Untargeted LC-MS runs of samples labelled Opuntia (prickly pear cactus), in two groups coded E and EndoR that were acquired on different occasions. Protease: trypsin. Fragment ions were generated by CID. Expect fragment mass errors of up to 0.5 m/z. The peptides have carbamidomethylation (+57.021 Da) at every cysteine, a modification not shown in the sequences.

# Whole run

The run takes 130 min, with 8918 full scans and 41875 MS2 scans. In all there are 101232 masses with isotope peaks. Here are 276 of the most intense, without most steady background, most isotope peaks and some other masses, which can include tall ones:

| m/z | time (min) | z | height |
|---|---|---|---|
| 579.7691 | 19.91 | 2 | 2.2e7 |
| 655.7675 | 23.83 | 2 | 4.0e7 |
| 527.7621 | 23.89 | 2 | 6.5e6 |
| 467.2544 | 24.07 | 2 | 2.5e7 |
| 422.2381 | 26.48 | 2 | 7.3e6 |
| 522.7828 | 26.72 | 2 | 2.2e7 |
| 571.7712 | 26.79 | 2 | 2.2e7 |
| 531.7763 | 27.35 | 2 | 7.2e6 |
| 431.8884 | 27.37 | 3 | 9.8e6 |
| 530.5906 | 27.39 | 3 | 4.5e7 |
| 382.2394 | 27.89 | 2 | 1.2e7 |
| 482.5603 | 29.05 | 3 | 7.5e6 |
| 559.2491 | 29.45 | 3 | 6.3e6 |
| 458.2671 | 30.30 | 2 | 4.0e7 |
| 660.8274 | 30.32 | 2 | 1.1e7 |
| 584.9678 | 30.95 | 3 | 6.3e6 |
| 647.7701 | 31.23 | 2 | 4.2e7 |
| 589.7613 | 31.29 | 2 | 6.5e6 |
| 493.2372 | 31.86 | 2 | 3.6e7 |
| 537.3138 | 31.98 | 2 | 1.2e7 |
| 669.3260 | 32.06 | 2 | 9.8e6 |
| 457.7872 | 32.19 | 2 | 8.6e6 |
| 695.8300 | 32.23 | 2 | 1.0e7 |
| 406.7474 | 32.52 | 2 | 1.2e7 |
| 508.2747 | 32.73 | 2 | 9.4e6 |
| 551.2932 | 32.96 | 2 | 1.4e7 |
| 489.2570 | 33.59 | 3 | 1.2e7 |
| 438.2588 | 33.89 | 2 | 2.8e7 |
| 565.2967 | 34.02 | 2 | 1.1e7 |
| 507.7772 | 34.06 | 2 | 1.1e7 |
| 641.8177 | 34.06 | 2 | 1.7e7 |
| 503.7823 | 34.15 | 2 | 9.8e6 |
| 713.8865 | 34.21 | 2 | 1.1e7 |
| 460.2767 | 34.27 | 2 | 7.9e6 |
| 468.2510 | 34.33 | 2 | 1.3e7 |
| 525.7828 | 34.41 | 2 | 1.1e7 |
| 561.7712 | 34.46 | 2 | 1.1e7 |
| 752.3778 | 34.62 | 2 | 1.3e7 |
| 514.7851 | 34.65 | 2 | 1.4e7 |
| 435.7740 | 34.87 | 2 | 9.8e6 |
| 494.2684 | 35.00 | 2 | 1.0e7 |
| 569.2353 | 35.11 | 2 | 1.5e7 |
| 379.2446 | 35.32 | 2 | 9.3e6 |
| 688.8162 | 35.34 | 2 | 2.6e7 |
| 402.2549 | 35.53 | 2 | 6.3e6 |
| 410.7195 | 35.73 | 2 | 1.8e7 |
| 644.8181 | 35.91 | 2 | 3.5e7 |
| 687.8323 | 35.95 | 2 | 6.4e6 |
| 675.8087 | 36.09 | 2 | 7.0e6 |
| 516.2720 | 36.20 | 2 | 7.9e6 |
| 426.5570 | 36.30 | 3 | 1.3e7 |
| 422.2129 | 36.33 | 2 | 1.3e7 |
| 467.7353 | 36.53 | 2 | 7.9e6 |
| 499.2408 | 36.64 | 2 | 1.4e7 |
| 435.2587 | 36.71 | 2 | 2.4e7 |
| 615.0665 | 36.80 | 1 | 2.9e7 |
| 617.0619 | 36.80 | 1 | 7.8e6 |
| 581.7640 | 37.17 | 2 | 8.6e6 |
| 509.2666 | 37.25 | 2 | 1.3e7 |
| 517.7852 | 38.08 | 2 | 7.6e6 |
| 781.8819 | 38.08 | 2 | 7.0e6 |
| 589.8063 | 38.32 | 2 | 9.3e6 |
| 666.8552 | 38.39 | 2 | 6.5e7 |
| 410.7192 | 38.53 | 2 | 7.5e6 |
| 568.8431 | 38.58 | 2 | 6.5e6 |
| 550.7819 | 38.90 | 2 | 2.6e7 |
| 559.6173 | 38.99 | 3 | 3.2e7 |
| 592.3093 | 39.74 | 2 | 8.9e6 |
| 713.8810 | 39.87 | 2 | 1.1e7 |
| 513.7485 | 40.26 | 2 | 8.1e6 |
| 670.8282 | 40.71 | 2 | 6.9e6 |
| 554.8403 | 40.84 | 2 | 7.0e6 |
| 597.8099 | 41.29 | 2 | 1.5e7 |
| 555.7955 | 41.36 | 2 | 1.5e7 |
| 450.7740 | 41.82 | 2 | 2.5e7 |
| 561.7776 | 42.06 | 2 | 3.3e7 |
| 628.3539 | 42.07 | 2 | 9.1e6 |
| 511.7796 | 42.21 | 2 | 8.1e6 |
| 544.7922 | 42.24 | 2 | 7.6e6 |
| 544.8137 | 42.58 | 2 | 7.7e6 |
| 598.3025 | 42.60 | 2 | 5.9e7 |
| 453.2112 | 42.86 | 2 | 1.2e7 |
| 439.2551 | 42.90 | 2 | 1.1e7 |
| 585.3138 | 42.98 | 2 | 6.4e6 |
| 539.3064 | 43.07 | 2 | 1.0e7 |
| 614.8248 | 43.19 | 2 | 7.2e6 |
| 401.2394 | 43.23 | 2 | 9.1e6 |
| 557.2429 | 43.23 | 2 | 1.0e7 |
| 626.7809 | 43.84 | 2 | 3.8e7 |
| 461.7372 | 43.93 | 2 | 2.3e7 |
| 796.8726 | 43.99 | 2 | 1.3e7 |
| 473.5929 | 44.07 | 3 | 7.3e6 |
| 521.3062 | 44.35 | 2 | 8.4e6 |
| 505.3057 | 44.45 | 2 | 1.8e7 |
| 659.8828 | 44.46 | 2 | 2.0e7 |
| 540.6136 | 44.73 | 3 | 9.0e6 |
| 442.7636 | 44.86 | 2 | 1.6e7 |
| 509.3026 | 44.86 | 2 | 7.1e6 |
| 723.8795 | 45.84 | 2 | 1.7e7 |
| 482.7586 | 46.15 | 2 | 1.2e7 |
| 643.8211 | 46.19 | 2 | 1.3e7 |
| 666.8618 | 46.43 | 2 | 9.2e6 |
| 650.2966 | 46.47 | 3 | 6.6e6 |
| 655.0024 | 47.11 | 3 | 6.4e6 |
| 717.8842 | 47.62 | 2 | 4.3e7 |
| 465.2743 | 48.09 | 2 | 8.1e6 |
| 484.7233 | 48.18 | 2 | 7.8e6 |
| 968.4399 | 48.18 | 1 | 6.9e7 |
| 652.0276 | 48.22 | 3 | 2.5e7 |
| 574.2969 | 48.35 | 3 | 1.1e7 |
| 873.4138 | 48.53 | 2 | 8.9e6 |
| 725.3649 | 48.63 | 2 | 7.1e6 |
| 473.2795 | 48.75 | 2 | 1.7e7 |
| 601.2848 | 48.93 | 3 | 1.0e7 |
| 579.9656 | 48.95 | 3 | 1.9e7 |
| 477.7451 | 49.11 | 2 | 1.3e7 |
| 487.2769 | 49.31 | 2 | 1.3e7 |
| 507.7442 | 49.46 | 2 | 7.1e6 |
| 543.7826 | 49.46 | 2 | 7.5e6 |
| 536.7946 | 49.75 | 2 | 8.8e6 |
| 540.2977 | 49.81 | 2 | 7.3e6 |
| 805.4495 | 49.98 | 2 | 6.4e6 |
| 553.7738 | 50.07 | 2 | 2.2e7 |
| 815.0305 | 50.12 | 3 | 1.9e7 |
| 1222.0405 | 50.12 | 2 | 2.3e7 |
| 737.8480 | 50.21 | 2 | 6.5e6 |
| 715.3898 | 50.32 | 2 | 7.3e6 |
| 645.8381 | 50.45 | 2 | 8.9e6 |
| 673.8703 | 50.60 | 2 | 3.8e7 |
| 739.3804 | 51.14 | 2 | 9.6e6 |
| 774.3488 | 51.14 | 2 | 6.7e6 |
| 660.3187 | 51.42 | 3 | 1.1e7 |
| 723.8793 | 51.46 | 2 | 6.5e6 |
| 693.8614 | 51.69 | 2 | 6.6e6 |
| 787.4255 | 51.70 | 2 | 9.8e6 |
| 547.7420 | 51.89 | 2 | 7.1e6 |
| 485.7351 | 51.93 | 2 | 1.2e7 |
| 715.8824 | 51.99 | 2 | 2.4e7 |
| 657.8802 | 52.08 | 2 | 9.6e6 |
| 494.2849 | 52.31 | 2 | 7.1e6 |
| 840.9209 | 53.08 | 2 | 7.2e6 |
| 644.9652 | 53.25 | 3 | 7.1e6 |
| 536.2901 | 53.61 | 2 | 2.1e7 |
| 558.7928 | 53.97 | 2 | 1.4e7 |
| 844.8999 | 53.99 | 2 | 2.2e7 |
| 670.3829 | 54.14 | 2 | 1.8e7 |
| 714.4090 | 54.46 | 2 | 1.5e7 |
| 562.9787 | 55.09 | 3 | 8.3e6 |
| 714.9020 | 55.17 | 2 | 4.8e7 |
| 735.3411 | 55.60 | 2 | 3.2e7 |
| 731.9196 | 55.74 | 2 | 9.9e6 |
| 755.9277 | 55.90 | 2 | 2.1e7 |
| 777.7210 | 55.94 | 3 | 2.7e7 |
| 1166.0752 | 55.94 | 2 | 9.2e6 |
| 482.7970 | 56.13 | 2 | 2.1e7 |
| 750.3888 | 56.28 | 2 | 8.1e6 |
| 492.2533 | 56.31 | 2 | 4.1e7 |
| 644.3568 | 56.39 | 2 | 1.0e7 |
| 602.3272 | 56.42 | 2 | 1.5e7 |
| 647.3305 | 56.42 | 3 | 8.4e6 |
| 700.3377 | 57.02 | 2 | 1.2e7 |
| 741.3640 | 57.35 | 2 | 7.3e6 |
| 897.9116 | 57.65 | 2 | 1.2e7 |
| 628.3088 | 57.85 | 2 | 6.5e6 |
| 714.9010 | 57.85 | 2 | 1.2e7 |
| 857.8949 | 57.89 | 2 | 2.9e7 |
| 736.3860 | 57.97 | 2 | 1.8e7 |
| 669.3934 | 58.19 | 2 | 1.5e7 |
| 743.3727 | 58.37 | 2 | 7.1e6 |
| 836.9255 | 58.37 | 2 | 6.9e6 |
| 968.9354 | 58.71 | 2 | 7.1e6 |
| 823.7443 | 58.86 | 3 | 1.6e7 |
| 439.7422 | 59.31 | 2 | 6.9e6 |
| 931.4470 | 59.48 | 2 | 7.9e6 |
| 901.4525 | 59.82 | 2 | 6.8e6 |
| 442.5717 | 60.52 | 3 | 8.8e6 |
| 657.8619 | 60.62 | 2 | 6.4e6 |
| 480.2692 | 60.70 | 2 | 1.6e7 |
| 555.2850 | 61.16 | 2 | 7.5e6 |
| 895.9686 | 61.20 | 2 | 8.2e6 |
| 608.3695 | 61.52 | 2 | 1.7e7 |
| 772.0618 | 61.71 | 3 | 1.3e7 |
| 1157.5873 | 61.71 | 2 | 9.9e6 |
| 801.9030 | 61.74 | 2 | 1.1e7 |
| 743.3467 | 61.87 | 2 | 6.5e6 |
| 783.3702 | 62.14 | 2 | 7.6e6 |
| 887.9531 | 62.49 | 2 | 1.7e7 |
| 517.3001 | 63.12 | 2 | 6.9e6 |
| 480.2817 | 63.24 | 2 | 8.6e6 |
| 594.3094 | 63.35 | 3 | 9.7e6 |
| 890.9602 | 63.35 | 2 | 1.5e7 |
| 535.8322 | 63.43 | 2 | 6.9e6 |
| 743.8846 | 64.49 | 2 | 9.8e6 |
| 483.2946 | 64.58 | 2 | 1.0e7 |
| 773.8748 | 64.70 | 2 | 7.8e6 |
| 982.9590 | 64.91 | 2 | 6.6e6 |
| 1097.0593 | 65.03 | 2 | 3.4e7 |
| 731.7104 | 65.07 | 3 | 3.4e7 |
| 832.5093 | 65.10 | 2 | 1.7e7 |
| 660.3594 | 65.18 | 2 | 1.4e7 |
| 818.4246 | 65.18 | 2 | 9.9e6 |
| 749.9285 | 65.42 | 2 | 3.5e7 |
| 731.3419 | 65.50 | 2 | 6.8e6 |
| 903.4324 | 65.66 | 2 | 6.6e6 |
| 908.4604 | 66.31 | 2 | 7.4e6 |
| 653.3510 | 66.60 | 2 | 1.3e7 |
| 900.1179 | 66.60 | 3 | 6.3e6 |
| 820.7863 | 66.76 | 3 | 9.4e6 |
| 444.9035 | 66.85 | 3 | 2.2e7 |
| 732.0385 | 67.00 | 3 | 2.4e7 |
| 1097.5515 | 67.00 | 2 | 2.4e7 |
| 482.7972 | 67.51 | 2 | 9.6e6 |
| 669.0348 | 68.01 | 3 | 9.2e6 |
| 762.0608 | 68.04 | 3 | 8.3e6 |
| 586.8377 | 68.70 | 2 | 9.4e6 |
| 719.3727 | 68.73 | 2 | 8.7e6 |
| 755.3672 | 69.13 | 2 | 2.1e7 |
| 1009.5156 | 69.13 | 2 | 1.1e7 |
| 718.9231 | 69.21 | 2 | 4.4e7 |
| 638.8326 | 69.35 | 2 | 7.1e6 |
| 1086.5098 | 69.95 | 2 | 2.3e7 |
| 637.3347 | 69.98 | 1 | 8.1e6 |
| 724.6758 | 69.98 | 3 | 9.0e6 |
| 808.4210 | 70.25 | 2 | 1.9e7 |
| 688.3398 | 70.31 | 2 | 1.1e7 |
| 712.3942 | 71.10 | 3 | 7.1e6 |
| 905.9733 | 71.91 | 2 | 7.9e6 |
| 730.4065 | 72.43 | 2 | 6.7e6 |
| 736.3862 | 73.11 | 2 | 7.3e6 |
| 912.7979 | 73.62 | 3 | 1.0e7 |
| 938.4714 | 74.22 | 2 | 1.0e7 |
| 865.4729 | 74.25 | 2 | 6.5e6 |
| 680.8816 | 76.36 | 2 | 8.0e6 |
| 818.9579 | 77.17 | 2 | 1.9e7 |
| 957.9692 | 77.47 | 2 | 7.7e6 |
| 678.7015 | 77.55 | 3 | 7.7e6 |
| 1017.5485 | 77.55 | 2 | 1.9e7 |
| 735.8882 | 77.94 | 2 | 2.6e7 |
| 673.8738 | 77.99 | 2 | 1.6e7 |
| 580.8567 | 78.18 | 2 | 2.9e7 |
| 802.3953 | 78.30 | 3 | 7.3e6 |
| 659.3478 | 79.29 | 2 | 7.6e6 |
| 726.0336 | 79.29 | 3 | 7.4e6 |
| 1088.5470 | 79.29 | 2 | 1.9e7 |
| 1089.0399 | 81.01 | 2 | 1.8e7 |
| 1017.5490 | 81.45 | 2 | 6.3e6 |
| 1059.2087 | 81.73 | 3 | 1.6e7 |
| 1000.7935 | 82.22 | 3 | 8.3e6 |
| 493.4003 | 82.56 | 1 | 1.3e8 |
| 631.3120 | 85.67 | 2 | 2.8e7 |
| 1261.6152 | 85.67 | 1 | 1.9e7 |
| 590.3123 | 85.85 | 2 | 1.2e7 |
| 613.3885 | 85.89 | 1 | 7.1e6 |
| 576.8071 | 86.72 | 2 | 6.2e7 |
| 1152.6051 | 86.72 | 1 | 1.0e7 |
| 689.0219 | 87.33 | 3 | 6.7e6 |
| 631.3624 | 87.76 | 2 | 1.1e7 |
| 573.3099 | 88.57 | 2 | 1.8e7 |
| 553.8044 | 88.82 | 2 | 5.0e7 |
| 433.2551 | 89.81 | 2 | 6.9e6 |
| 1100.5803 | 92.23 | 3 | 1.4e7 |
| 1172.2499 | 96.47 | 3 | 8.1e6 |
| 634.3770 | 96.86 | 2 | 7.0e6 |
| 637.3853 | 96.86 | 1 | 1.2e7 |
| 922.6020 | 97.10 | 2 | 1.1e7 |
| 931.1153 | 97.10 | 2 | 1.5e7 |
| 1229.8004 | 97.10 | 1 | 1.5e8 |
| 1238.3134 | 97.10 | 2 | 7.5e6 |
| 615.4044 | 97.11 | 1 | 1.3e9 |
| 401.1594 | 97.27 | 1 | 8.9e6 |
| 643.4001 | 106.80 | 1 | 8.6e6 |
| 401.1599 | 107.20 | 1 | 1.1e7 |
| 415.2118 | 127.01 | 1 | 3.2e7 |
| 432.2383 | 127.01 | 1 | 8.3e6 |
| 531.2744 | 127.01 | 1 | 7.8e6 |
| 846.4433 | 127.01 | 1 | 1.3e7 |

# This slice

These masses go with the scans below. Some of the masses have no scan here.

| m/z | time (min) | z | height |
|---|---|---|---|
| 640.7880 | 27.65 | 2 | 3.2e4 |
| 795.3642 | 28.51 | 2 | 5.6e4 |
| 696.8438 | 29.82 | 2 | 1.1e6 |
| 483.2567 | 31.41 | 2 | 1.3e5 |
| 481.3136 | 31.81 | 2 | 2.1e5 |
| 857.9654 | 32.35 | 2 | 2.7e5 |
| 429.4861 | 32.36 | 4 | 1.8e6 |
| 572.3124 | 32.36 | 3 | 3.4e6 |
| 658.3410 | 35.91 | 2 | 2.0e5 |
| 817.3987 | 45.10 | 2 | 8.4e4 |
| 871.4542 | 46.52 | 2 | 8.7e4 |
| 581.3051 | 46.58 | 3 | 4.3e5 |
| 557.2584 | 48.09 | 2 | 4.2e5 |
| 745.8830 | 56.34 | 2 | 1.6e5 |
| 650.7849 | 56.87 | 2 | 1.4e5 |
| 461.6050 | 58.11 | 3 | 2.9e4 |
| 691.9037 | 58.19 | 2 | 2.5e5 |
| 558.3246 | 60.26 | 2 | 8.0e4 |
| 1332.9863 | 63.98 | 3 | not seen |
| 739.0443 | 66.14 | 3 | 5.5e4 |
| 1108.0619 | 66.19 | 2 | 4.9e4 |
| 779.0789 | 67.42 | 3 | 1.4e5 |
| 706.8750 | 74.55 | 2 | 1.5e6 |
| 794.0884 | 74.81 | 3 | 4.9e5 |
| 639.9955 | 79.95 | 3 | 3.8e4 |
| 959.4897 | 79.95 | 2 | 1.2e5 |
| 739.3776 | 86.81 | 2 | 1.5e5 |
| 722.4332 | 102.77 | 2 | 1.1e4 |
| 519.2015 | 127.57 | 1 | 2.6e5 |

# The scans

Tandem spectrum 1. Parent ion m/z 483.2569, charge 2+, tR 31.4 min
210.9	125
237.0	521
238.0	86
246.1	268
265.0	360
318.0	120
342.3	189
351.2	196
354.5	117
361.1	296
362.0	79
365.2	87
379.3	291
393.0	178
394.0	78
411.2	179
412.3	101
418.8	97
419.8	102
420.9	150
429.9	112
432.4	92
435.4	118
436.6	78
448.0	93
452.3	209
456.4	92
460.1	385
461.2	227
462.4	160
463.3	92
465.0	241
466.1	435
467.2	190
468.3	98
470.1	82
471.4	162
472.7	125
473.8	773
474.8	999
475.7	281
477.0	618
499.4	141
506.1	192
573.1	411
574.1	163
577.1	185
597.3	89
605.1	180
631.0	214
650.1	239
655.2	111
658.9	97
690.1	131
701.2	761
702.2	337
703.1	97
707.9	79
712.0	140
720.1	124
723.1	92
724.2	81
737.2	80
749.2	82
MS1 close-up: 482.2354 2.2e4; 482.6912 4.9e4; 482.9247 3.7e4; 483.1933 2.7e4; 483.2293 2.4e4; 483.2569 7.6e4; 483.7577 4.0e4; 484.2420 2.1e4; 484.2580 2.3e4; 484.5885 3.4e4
Top candidate: TYQLVDAR - very strong
Peak assignments: precursor-H2O++ 473.8, y_6 701.2, a_2 237.0, y_5 573.1, y_4 460.1, b_2 265.0, y_6 M+1 702.2, y_3 361.1, y_2 246.1, b_4 506.1, b_5 605.1, b_3 393.0, y_5 M+1 574.1, b_6 720.1, y_3 M+1 362.0

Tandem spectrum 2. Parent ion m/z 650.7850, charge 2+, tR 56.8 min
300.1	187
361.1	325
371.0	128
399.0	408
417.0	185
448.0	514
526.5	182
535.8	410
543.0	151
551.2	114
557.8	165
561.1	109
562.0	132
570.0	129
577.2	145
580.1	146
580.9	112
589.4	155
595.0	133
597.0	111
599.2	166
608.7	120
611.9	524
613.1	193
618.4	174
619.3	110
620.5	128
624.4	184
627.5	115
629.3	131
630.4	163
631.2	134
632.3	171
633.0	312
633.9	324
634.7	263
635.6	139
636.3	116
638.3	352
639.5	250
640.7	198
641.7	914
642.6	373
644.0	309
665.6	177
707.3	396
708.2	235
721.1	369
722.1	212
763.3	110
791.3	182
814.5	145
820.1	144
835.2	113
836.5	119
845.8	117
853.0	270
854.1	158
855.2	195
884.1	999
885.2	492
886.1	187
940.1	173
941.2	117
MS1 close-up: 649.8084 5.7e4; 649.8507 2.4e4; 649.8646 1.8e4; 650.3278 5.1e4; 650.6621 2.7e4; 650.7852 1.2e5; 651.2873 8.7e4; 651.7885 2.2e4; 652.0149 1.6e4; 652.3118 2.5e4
Top candidate: DDSVYCLSWR - very strong
Peak assignments: y_6 884.1, precursor-H2O++ 641.7, y_3 448.0, y_6 M+1 885.2, y_8++ 535.8, b_4-H2O 399.0, y_5 721.1, y_2 or y_5++ 361.1, y_5 M+1 722.1, b_4 417.0, b_8 940.1, b_5-H2O 562.0, b_8 M+1 941.2, b_7-H2O 835.2, y_4 561.1

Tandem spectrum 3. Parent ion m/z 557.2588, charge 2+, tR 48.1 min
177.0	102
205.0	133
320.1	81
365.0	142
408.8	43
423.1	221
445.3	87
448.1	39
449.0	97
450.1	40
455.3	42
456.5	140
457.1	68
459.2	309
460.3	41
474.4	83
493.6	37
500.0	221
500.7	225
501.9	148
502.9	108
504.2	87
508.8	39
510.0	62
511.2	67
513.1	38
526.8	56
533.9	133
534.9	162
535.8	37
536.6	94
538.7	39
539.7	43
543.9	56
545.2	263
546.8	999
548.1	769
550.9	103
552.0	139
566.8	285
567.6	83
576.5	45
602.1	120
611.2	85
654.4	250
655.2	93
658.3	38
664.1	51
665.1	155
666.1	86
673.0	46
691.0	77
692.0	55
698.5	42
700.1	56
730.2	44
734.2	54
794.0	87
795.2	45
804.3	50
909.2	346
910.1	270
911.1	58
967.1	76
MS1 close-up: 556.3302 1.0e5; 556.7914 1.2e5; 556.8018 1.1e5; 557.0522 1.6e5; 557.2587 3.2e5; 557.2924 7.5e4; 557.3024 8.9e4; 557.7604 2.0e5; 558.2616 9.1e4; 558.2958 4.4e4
Top candidate: GFDEIEFEK - strong
Peak assignments: precursor-H2O++ 548.1, y_7 909.2, y_3 423.1, y_5 665.1, y_4 552.0, b_2 205.0, a_2 177.0, b_4 449.0, y_6 794.0, y_5 M+1 666.1, b_3 320.1, b_6 691.0, b_8 967.1, b_6-H2O 673.0, y_6 M+1 795.2, y_7++ 455.3, b_4 M+1 450.1

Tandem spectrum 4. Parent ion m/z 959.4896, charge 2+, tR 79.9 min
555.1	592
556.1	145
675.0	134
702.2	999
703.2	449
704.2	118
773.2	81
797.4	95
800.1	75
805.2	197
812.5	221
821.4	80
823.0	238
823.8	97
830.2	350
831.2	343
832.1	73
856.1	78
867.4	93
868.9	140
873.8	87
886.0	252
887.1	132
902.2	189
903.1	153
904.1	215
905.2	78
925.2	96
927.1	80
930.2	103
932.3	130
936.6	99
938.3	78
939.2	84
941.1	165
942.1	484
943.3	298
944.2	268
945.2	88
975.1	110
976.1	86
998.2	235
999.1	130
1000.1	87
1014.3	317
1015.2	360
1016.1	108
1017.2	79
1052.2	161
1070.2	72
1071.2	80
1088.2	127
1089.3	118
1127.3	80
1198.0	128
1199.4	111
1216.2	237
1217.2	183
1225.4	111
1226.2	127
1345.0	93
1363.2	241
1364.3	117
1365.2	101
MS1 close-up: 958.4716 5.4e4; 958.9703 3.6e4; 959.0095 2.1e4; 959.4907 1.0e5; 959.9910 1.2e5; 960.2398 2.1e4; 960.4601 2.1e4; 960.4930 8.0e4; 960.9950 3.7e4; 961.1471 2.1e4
Top candidate: SWSEGDEIALQFPLGIR - strong
Peak assignments: y_6 702.2, y_5 555.1, y_6 M+1 703.2, y_7 830.2, y_9 1014.3, y_8 943.3, b_8 904.1, y_5 M+1 556.1, b_10 1088.2, b_11-NH3 1199.4, b_9 975.1, b_9 M+1 976.1, y_10 1127.3, b_8 M+1 905.2, b_10-H2O 1070.2

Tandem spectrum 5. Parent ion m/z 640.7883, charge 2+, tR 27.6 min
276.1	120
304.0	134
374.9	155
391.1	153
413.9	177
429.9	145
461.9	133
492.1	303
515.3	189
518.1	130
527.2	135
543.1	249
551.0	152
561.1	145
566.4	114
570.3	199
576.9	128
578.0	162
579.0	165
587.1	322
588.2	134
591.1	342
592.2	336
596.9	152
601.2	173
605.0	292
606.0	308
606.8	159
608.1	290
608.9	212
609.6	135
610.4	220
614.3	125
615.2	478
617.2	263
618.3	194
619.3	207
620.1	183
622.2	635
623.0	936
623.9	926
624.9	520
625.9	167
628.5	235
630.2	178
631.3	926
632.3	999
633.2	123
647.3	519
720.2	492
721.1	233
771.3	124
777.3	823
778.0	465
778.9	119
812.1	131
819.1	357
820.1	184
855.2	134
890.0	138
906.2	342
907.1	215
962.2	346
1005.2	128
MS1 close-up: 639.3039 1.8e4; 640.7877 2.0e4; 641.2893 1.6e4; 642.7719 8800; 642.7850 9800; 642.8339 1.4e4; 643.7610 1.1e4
Top candidate: MGDASVEVTDEK - very strong
Peak assignments: precursor-H2O++ 631.3, y_6 720.2, y_7 819.1, y_5 591.1, y_8 906.2, y_4 492.1, b_6-H2O 543.1, y_6 M+1 721.1, y_8 M+1 907.1, y_7 M+1 820.1, b_4 374.9, y_3 391.1, b_6 561.1, b_3 304.0, b_5 461.9, b_10 1005.2, y_2 276.1

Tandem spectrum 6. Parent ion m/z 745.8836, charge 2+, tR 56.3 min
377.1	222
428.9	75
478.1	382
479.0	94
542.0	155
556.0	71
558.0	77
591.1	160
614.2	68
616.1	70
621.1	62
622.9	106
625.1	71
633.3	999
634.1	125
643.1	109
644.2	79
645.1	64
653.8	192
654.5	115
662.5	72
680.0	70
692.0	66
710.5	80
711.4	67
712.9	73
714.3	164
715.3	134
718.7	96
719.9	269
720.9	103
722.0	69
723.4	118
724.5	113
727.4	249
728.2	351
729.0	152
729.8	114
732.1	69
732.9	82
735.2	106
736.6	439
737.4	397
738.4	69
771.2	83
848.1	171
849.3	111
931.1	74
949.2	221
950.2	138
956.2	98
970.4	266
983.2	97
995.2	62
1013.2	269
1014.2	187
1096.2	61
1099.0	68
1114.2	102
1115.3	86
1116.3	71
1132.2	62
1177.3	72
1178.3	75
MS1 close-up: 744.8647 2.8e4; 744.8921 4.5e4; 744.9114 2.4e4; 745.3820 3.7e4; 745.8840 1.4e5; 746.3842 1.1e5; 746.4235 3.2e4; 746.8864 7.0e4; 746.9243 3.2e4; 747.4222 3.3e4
Top candidate: ALEDLTQELTTEK - very strong
Peak assignments: precursor-H2O++ 736.6, y_4 478.1, y_6 719.9, b_9 1013.2, y_3 377.1, y_8 949.2, y_11++ 653.8, b_9 M+1 1014.2, y_7 848.1, y_5 591.1, b_5 542.0, y_8 M+1 950.2, y_7 M+1 849.3, b_6 643.1, y_6 M+1 720.9, b_10 1114.2, y_4 M+1 479.0, b_10 M+1 1115.3, b_7 771.2, b_4 428.9, y_8-H2O 931.1, y_10 1177.3, b_6-H2O 625.1, b_9-H2O 995.2, b_10-H2O 1096.2

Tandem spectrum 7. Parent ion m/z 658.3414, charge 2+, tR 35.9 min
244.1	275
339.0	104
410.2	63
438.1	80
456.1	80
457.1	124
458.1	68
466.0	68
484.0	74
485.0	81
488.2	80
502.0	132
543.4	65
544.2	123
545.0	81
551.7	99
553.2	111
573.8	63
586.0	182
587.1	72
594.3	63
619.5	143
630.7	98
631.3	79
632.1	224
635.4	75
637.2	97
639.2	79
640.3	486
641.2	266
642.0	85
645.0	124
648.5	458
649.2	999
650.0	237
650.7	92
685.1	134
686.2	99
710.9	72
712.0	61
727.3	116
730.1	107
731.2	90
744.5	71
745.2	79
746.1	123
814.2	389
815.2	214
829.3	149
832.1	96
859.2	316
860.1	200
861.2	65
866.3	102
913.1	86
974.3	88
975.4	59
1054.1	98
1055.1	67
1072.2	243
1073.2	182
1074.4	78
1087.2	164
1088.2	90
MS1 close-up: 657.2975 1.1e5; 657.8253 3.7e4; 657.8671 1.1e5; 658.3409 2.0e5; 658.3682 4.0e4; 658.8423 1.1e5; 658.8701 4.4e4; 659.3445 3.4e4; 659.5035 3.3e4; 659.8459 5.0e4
Top candidate: LDSSVEVENVPK - very strong
Peak assignments: precursor-H2O++ 649.2, y_7 814.2, b_8 859.2, y_2 244.1, b_10 1072.2, y_7 M+1 815.2, b_8 M+1 860.1, b_10 M+1 1073.2, y_5 586.0, y_10 1087.2, y_6 685.1, b_5 502.0, y_4 457.1, y_10++ 544.2, b_7 730.1, b_10-H2O 1054.1, y_10 M+1 1088.2, y_8 913.1, b_5-H2O 484.0, y_5 M+1 587.1

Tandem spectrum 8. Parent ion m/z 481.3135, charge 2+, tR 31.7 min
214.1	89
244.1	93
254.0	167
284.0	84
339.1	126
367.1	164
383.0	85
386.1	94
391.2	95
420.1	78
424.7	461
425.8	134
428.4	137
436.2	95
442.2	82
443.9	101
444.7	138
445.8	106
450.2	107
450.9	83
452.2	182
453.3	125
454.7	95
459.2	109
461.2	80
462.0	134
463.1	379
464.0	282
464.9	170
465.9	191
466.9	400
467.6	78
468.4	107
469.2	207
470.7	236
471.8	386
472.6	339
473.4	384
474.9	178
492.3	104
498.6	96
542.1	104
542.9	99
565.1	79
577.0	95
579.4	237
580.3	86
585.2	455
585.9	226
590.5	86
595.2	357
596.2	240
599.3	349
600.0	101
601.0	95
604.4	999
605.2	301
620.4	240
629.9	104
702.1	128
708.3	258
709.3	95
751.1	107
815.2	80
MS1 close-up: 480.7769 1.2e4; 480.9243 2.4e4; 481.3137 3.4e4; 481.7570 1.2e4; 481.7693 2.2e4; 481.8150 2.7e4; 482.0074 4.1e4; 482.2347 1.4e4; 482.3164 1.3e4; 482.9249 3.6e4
Top candidate: GPVILVVHK - strong
Peak assignments: precursor-H2O++ 471.8, y_5 595.2, y_6 708.3, b_6 579.4, b_3 254.0, b_4 367.1, y_6 M+1 709.3, b_6 M+1 580.3, y_3 383.0, y_2 284.0

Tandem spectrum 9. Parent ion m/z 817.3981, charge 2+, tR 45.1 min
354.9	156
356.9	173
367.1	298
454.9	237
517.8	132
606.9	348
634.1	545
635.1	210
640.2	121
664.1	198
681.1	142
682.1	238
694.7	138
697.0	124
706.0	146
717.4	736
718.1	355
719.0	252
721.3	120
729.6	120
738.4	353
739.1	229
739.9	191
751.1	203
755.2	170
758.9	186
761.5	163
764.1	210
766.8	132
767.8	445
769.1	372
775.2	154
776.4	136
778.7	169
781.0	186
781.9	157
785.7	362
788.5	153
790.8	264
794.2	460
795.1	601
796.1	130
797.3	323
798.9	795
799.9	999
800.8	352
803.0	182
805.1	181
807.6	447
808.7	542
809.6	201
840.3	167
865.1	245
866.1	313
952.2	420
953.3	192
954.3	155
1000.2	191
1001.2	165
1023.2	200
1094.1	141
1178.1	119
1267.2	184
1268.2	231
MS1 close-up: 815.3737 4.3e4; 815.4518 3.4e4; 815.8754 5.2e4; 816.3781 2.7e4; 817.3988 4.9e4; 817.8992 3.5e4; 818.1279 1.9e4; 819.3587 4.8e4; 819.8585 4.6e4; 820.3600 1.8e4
Top candidate: EAPLEAASACPGIYGK - very strong
Peak assignments: y_14++ 717.4, y_6 634.1, y_7 794.2, y_9 952.2, b_8 769.1, y_3 367.1, y_8 865.1, b_7 682.1, y_6 M+1 635.1, b_8-H2O 751.1, y_10 1023.2, b_7-H2O 664.1, y_9 M+1 953.3, b_10 1000.2, b_9 840.3

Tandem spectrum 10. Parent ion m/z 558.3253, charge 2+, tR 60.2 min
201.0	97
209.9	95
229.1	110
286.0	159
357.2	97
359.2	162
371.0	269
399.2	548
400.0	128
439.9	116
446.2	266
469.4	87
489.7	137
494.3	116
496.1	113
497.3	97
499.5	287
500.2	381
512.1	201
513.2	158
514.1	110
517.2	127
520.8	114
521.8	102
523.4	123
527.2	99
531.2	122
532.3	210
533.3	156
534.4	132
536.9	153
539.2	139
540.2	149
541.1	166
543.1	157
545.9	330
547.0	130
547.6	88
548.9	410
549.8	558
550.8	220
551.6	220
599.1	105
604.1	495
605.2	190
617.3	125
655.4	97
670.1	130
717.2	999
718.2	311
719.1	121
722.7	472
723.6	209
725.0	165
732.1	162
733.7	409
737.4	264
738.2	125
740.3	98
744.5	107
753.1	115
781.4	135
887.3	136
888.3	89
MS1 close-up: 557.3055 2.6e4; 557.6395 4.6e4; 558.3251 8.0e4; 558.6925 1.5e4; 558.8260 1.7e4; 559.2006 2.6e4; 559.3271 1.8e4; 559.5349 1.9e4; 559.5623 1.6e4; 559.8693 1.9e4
Top candidate: DLGILSASIAR - very strong
Peak assignments: y_7 717.2, b_4 399.2, y_6 604.1, precursor-H2O++ 548.9, y_7 M+1 718.2, a_4 371.0, y_4 446.2, b_5 512.1, y_6 M+1 605.2, y_3 or y_7++ 359.2, b_3 286.0, y_9 887.3, b_7 670.1, b_4 M+1 400.0, y_5 517.2, b_2 229.1, b_6 599.1, a_2 201.0, y_9 M+1 888.3

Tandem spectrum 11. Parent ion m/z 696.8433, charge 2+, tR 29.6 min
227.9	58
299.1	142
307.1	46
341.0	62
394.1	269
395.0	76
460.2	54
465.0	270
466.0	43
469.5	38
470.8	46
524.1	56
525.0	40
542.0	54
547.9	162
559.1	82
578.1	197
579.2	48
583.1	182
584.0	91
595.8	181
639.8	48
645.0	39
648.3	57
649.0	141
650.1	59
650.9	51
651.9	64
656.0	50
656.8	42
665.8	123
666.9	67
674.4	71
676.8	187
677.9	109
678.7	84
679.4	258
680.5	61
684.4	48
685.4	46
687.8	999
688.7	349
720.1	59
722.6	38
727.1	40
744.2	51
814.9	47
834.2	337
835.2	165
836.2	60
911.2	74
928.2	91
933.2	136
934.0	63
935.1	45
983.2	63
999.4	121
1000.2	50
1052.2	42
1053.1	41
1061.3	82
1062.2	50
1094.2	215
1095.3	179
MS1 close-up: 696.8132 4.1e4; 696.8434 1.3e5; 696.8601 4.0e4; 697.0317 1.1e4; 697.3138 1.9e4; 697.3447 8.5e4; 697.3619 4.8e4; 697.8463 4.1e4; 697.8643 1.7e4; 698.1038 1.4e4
Top candidate: TTEQVNAALASCK - very strong
Peak assignments: precursor-H2O++ 687.8, y_8 834.2, y_4 465.0, y_3 394.1, y_5 578.1, y_11++ 595.8, y_8 M+1 835.2, y_6 649.0, y_9 933.2, b_10 999.4, b_9 928.2, b_5 559.1, y_10 1061.3, y_3 M+1 395.0, b_9-NH3 911.2, y_6 M+1 650.1, y_7 720.1, b_5-NH3 542.0, b_7 744.2, y_10 M+1 1062.2, b_6-NH3 656.0, b_10 M+1 1000.2, y_5 M+1 579.2, y_2 307.1, y_4 M+1 466.0, b_7-NH3 727.1

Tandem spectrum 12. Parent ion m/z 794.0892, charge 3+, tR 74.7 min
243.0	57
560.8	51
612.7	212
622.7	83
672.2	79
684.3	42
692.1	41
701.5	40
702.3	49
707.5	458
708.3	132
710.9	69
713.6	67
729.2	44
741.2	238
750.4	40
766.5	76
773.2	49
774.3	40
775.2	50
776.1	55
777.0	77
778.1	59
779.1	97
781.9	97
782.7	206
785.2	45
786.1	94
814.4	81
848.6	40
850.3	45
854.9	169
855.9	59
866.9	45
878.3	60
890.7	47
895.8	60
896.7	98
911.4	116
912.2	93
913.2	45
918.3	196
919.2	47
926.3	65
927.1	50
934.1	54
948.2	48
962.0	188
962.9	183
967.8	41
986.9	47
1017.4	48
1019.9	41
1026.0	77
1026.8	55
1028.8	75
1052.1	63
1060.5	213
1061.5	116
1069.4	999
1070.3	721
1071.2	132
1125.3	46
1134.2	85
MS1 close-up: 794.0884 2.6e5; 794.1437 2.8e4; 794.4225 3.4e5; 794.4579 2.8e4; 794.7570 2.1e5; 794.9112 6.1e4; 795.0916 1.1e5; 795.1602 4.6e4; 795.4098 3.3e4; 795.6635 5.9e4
Top candidate: LESQTLESLLVSGEKDYIIDK - strong
Peak assignments: y_19++ 1069.4, b_19++ or y_19-H2O++ 1060.5, y_17++ 962.0, y_15++ 854.9, y_16++ 911.4, y_14-NH3++ or y_14-H2O++ 781.9, y_20++ 1134.2, y_18++ 1026.0, y_6 766.5, b_2 243.0

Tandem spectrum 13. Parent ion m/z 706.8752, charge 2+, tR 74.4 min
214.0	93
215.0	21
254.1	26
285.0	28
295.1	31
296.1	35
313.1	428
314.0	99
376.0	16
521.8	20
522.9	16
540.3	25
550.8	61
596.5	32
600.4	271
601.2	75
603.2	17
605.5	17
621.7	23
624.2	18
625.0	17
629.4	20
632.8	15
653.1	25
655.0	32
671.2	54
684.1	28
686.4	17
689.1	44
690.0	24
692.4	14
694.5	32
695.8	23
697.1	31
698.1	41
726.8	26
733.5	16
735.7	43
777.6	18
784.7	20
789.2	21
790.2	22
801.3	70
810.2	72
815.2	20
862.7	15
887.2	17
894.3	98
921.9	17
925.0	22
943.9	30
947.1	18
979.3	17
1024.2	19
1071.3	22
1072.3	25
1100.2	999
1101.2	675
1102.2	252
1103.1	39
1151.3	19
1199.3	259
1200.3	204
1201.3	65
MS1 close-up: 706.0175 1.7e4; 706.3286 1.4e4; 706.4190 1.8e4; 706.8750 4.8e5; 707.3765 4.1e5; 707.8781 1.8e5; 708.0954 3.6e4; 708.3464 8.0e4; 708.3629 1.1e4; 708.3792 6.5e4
Top candidate: NVVPDVWEVLDK - strong
Peak assignments: y_9 1100.2, y_9 M+1 1101.2, b_3 313.1, y_10++ 600.4, b_2 214.0, b_7 810.2, y_9++ 550.8, b_3-NH3 296.1, b_3-H2O 295.1, a_3 285.0, y_6 789.2, b_6 624.2, y_5 603.2

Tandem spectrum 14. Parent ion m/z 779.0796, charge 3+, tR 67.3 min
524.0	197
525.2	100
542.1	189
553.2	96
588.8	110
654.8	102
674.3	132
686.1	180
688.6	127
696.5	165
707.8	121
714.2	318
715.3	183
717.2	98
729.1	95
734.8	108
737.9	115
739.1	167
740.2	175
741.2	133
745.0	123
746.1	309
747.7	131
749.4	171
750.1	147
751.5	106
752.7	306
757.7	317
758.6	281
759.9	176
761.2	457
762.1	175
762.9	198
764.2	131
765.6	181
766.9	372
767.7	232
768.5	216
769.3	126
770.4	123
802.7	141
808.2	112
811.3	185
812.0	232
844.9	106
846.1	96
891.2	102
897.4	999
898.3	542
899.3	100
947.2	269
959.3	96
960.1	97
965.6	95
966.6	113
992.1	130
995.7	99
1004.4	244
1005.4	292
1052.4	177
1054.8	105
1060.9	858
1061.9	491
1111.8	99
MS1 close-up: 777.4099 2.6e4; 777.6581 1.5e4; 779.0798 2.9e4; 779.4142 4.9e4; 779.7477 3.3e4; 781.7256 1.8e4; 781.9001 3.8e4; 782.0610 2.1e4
Top candidate: ITLDVPSEHIALSNMPVIEEK - very strong
Peak assignments: y_16++ 897.4, y_19++ 1060.9, y_6 714.2, b_14++ 746.1, y_17++ 947.2, y_6 M+1 715.3, b_11++ 588.8, y_20++ 1111.8, y_8 959.3

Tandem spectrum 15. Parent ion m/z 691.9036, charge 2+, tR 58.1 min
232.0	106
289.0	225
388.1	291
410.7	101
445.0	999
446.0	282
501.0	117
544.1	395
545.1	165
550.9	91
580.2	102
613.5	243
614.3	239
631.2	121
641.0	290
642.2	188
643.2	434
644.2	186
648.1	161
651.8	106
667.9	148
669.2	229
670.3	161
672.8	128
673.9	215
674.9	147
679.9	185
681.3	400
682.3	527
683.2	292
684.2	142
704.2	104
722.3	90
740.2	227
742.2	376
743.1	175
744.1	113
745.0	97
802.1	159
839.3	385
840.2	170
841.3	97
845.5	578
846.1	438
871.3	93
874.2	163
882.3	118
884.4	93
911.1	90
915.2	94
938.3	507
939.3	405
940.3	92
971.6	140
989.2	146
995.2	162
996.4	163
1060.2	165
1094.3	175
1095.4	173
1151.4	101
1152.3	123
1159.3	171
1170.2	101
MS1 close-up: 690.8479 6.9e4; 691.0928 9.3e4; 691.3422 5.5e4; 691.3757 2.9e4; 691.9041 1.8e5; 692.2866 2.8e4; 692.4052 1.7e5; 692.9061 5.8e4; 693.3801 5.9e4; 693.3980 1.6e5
Top candidate: VLEADIVVVGVGGR - strong
Peak assignments: y_5 445.0, b_9 938.3, y_7 643.2, y_6 544.1, b_8 839.3, y_8 742.2, y_4 388.1, b_6 641.0, y_5 M+1 446.0, b_7 740.2, y_3 289.0, y_7 M+1 644.2, b_11 1094.3, y_8 M+1 743.1, b_8 M+1 840.2, y_6 M+1 545.1, b_10 995.2, y_2 232.0, b_12 1151.4, b_7-H2O 722.3

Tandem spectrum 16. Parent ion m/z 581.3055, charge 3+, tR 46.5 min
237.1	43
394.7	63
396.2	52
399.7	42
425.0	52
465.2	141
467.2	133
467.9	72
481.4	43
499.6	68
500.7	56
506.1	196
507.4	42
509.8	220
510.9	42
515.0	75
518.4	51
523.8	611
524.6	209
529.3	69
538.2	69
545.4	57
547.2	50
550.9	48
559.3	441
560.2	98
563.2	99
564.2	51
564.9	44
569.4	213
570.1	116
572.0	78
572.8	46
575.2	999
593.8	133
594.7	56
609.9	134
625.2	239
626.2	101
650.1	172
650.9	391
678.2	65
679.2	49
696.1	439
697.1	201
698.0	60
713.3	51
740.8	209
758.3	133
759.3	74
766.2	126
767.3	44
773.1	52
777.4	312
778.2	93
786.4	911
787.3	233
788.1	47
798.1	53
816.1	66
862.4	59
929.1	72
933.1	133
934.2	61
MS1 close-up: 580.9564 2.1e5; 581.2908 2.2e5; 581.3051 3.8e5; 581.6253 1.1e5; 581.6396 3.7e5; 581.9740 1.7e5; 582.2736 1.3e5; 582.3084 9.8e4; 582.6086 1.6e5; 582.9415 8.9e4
Top candidate: AVFNKEEDIATYTIK - very strong
Peak assignments: precursor-H2O+++ 575.2, y_13++ 786.4, b_9++ 523.8, b_10++ 559.3, y_6 696.1, y_13-H2O++ 777.4, y_5 625.2, y_6 M+1 697.1, y_4-H2O 506.1, b_11++ 609.9, b_8 933.1, b_8++ 467.2, y_5 M+1 626.2, y_6-H2O 678.2, b_8 M+1 934.2

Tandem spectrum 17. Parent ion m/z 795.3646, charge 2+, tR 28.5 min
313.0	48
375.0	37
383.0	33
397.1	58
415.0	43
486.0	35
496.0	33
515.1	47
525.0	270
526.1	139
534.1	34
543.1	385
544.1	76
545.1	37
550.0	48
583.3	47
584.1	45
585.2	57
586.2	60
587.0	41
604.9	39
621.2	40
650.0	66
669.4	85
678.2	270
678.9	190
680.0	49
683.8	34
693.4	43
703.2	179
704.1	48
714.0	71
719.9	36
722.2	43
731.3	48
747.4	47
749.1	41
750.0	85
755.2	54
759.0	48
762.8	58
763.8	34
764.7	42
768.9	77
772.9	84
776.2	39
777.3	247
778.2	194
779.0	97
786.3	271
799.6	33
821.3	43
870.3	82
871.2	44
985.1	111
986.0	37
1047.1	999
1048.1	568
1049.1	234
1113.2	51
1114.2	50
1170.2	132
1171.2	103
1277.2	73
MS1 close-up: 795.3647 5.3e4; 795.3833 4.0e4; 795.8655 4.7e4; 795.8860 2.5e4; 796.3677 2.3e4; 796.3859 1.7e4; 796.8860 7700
Top candidate: ALQTEPEAAECASGR - very strong
Peak assignments: y_10 1047.1, y_10 M+1 1048.1, b_5 543.1, precursor-H2O++ 786.3, b_5-H2O 525.0, y_6 678.9, y_13++ 703.2, y_7 750.0, b_5 M+1 544.1, y_12 1277.2, b_4-NH3 397.1, y_6 M+1 680.0, b_3 313.0, y_5 550.0

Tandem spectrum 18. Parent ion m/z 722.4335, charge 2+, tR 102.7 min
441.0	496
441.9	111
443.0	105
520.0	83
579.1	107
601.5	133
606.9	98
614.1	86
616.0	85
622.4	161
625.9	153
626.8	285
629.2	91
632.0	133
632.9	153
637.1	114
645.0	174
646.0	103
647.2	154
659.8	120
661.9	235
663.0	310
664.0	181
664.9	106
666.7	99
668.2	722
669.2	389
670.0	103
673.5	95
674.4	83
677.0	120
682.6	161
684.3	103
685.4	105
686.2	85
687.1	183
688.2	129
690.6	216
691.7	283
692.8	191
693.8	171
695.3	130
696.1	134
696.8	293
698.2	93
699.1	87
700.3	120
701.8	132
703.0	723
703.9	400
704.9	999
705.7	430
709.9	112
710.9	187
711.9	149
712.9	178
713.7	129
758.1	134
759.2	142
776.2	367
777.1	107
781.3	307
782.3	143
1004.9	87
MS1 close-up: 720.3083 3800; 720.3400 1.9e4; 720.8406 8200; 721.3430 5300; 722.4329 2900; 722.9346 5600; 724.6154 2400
Top candidate: SLFDSLLPLILGR - strong
Peak assignments: y_6 668.2, y_6 M+1 669.2, b_7 776.2, b_6 663.0, y_7 781.3, b_6-H2O 645.0, y_7 M+1 782.3, b_7 M+1 777.1

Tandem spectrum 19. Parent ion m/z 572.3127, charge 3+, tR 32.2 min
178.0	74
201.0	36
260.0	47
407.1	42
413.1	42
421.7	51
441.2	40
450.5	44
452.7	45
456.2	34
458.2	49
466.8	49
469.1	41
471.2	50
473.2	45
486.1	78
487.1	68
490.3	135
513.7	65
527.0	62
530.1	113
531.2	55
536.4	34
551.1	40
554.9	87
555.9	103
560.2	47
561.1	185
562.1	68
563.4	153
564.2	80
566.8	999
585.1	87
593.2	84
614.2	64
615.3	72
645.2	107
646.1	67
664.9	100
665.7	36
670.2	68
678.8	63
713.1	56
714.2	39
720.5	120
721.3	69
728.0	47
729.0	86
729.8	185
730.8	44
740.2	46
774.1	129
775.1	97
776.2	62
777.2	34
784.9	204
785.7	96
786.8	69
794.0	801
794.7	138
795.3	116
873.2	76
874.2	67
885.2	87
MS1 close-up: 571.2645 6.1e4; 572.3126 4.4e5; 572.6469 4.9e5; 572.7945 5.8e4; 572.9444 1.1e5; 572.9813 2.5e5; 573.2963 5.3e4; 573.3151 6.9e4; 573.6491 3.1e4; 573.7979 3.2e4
Top candidate: KEEVKVEVEDGNVLK - very strong
Peak assignments: y_14++ 794.0, b_14++ or y_14-H2O++ 784.9, y_13++ 729.8, y_7 774.1, y_5 530.1, y_6 645.2, y_12++ 664.9, b_10++ 593.2, b_4 486.1, y_8 873.2, y_11++ 615.3, b_5 614.2, b_12++ 678.8, b_7++ 421.7, b_8++ 471.2, y_2 260.0, y_4 473.2, b_4-NH3 469.1, y_10++ 551.1

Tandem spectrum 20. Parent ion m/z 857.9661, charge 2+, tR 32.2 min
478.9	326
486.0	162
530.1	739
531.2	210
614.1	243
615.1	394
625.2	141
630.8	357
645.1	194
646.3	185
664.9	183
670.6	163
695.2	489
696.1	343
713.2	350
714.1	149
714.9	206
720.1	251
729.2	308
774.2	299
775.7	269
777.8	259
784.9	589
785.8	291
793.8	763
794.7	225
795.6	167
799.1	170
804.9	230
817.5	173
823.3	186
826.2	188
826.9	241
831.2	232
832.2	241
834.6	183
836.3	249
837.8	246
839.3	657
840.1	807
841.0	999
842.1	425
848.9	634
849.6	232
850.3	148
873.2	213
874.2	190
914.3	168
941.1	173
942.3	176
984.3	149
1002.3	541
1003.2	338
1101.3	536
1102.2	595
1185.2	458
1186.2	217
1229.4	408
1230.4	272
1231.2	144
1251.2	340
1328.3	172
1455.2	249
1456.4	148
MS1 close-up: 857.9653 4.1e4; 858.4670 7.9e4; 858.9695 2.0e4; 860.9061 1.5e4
Same neutral mass as scan 19, at another charge and at about the same time. Recurring here: that scan's b_5, y_5, y_6, y_7, y_8, y_11++, y_12++ and y_14++.
Top candidate: KEEVKVEVEDGNVLK - very strong
Peak assignments: y_14++ 793.8, y_5 530.1, precursor-H2O++ 848.9, b_14++ or y_14-H2O++ 784.9, y_9 1002.3, y_10 1101.3, b_6-H2O 695.2, b_10 1185.2, y_11 1229.4, y_11++ 615.1, b_6 713.2, y_9 M+1 1003.2, y_13++ 729.2, y_7 774.2, y_11 M+1 1230.4, b_5 614.1, b_10 M+1 1186.2, y_8 873.2, y_5 M+1 531.2, y_6 645.1, y_12++ 664.9, b_4 486.0, b_6 M+1 714.1, y_9-H2O 984.3

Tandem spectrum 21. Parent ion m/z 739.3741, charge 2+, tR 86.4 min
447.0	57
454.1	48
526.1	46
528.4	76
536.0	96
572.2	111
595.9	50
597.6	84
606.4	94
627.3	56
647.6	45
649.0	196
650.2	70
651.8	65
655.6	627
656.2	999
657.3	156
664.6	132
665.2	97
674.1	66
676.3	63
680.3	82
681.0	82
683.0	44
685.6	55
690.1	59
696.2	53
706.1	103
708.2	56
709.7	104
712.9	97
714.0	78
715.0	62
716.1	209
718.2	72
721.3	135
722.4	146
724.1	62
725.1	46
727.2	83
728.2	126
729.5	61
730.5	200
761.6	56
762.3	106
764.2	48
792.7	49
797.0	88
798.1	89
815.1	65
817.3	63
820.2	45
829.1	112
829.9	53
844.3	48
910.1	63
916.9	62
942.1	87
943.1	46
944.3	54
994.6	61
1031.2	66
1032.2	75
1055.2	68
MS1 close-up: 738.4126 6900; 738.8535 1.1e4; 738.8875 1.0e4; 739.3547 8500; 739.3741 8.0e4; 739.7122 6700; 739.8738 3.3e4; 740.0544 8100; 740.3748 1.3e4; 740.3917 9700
Top candidate: unidentified

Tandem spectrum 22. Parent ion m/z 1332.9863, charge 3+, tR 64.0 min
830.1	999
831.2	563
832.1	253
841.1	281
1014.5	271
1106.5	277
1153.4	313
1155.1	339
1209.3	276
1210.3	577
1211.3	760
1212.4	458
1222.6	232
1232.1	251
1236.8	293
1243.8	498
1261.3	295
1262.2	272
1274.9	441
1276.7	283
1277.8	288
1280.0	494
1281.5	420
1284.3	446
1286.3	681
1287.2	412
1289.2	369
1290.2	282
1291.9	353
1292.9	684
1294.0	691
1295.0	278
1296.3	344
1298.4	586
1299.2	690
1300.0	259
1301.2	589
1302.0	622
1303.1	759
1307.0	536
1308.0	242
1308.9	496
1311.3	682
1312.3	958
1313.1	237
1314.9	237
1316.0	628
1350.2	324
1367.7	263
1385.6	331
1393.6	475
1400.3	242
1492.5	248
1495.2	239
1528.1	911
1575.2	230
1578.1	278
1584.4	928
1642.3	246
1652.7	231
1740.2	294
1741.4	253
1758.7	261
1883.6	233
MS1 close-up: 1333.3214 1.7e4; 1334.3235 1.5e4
Top candidate: IGPVDACKPASNDICSANN(+0.98)GGVSAIQSTPVALPSEATLGR at M+1 - very weak; else IGPVDACKPASNDICSANNGGVSAIQ(+0.98)STPVALPSEATLGR at M+1 - very weak; else IGPVDACKPASNDICSAN(+0.98)NGGVSAIQSTPVALPSEATLGR at M+1 - very weak
Peak assignments, taking the likeliest candidate: y_8 830.1, b_26++ 1299.2, y_13 1311.3, y_12 or b_12 1210.3, y_8 M+1 831.2, y_26++ 1280.0, y_28++ or b_28++ 1393.6, b_35++ 1740.2, b_8 841.1, y_32++ 1578.1, y_10 1014.5, y_33++ 1642.3

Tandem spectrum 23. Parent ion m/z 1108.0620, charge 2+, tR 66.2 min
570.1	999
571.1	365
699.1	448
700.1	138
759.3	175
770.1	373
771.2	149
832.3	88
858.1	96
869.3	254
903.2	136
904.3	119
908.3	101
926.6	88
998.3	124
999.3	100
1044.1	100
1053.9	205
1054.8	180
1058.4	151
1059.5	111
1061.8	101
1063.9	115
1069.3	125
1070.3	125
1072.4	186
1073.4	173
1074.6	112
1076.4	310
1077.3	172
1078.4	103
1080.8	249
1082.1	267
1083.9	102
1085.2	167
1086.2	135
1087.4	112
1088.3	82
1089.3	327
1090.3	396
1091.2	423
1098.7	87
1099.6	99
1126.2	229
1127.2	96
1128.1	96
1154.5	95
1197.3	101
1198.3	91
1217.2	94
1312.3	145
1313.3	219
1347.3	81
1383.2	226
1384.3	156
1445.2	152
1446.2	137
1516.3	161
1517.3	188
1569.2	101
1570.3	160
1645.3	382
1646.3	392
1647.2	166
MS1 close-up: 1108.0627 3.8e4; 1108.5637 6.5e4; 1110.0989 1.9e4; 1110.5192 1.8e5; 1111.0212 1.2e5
Top candidate: FVSQLAWADAGAEVAEPQVAR - very strong
Peak assignments: y_5 570.1, y_6 699.1, b_16 M+1 1646.3, b_16 1645.3, y_7 770.1, y_5 M+1 571.1, b_10 1089.3, y_8 869.3, y_11 1126.2, y_7 M+1 771.2, y_13 1312.3, y_6 M+1 700.1, b_8 903.2, y_10 1069.3, y_9 998.3, y_12 1197.3, y_9 M+1 999.3, y_11 M+1 1127.2, b_12 1217.2, y_12 M+1 1198.3, b_7 832.3, precursor-H2O++ 1098.7

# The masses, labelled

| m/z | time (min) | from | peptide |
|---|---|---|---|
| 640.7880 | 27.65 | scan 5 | MGDASVEVTDEK |
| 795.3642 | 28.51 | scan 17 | ALQTEPEAAECASGR |
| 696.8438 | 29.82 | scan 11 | TTEQVNAALASCK |
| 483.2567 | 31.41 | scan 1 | TYQLVDAR |
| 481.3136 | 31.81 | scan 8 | GPVILVVHK |
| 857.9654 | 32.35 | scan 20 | KEEVKVEVEDGNVLK |
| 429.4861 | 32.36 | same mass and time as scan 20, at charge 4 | KEEVKVEVEDGNVLK |
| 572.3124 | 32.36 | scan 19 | KEEVKVEVEDGNVLK |
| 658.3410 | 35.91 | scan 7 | LDSSVEVENVPK |
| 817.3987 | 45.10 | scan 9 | EAPLEAASACPGIYGK |
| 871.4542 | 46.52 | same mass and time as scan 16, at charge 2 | AVFNKEEDIATYTIK |
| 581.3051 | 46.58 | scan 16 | AVFNKEEDIATYTIK |
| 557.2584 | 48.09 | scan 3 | GFDEIEFEK |
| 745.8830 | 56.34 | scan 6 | ALEDLTQELTTEK |
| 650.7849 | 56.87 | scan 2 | DDSVYCLSWR |
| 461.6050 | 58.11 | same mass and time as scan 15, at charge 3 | VLEADIVVVGVGGR |
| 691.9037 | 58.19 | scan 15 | VLEADIVVVGVGGR |
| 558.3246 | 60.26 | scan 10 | DLGILSASIAR |
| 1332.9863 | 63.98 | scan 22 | IGPVDACKPASNDICSANN(+0.98)GGVSAIQSTPVALPSEATLGR at M+1 (only a guess) |
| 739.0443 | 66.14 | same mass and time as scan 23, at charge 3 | FVSQLAWADAGAEVAEPQVAR |
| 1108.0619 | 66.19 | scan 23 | FVSQLAWADAGAEVAEPQVAR |
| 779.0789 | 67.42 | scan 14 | ITLDVPSEHIALSNMPVIEEK |
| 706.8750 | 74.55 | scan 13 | NVVPDVWEVLDK |
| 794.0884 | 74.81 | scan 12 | LESQTLESLLVSGEKDYIIDK |
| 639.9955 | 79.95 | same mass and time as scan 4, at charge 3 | SWSEGDEIALQFPLGIR |
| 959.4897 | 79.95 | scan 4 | SWSEGDEIALQFPLGIR |
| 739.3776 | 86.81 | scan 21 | unknown |
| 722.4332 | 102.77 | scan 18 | SLFDSLLPLILGR |
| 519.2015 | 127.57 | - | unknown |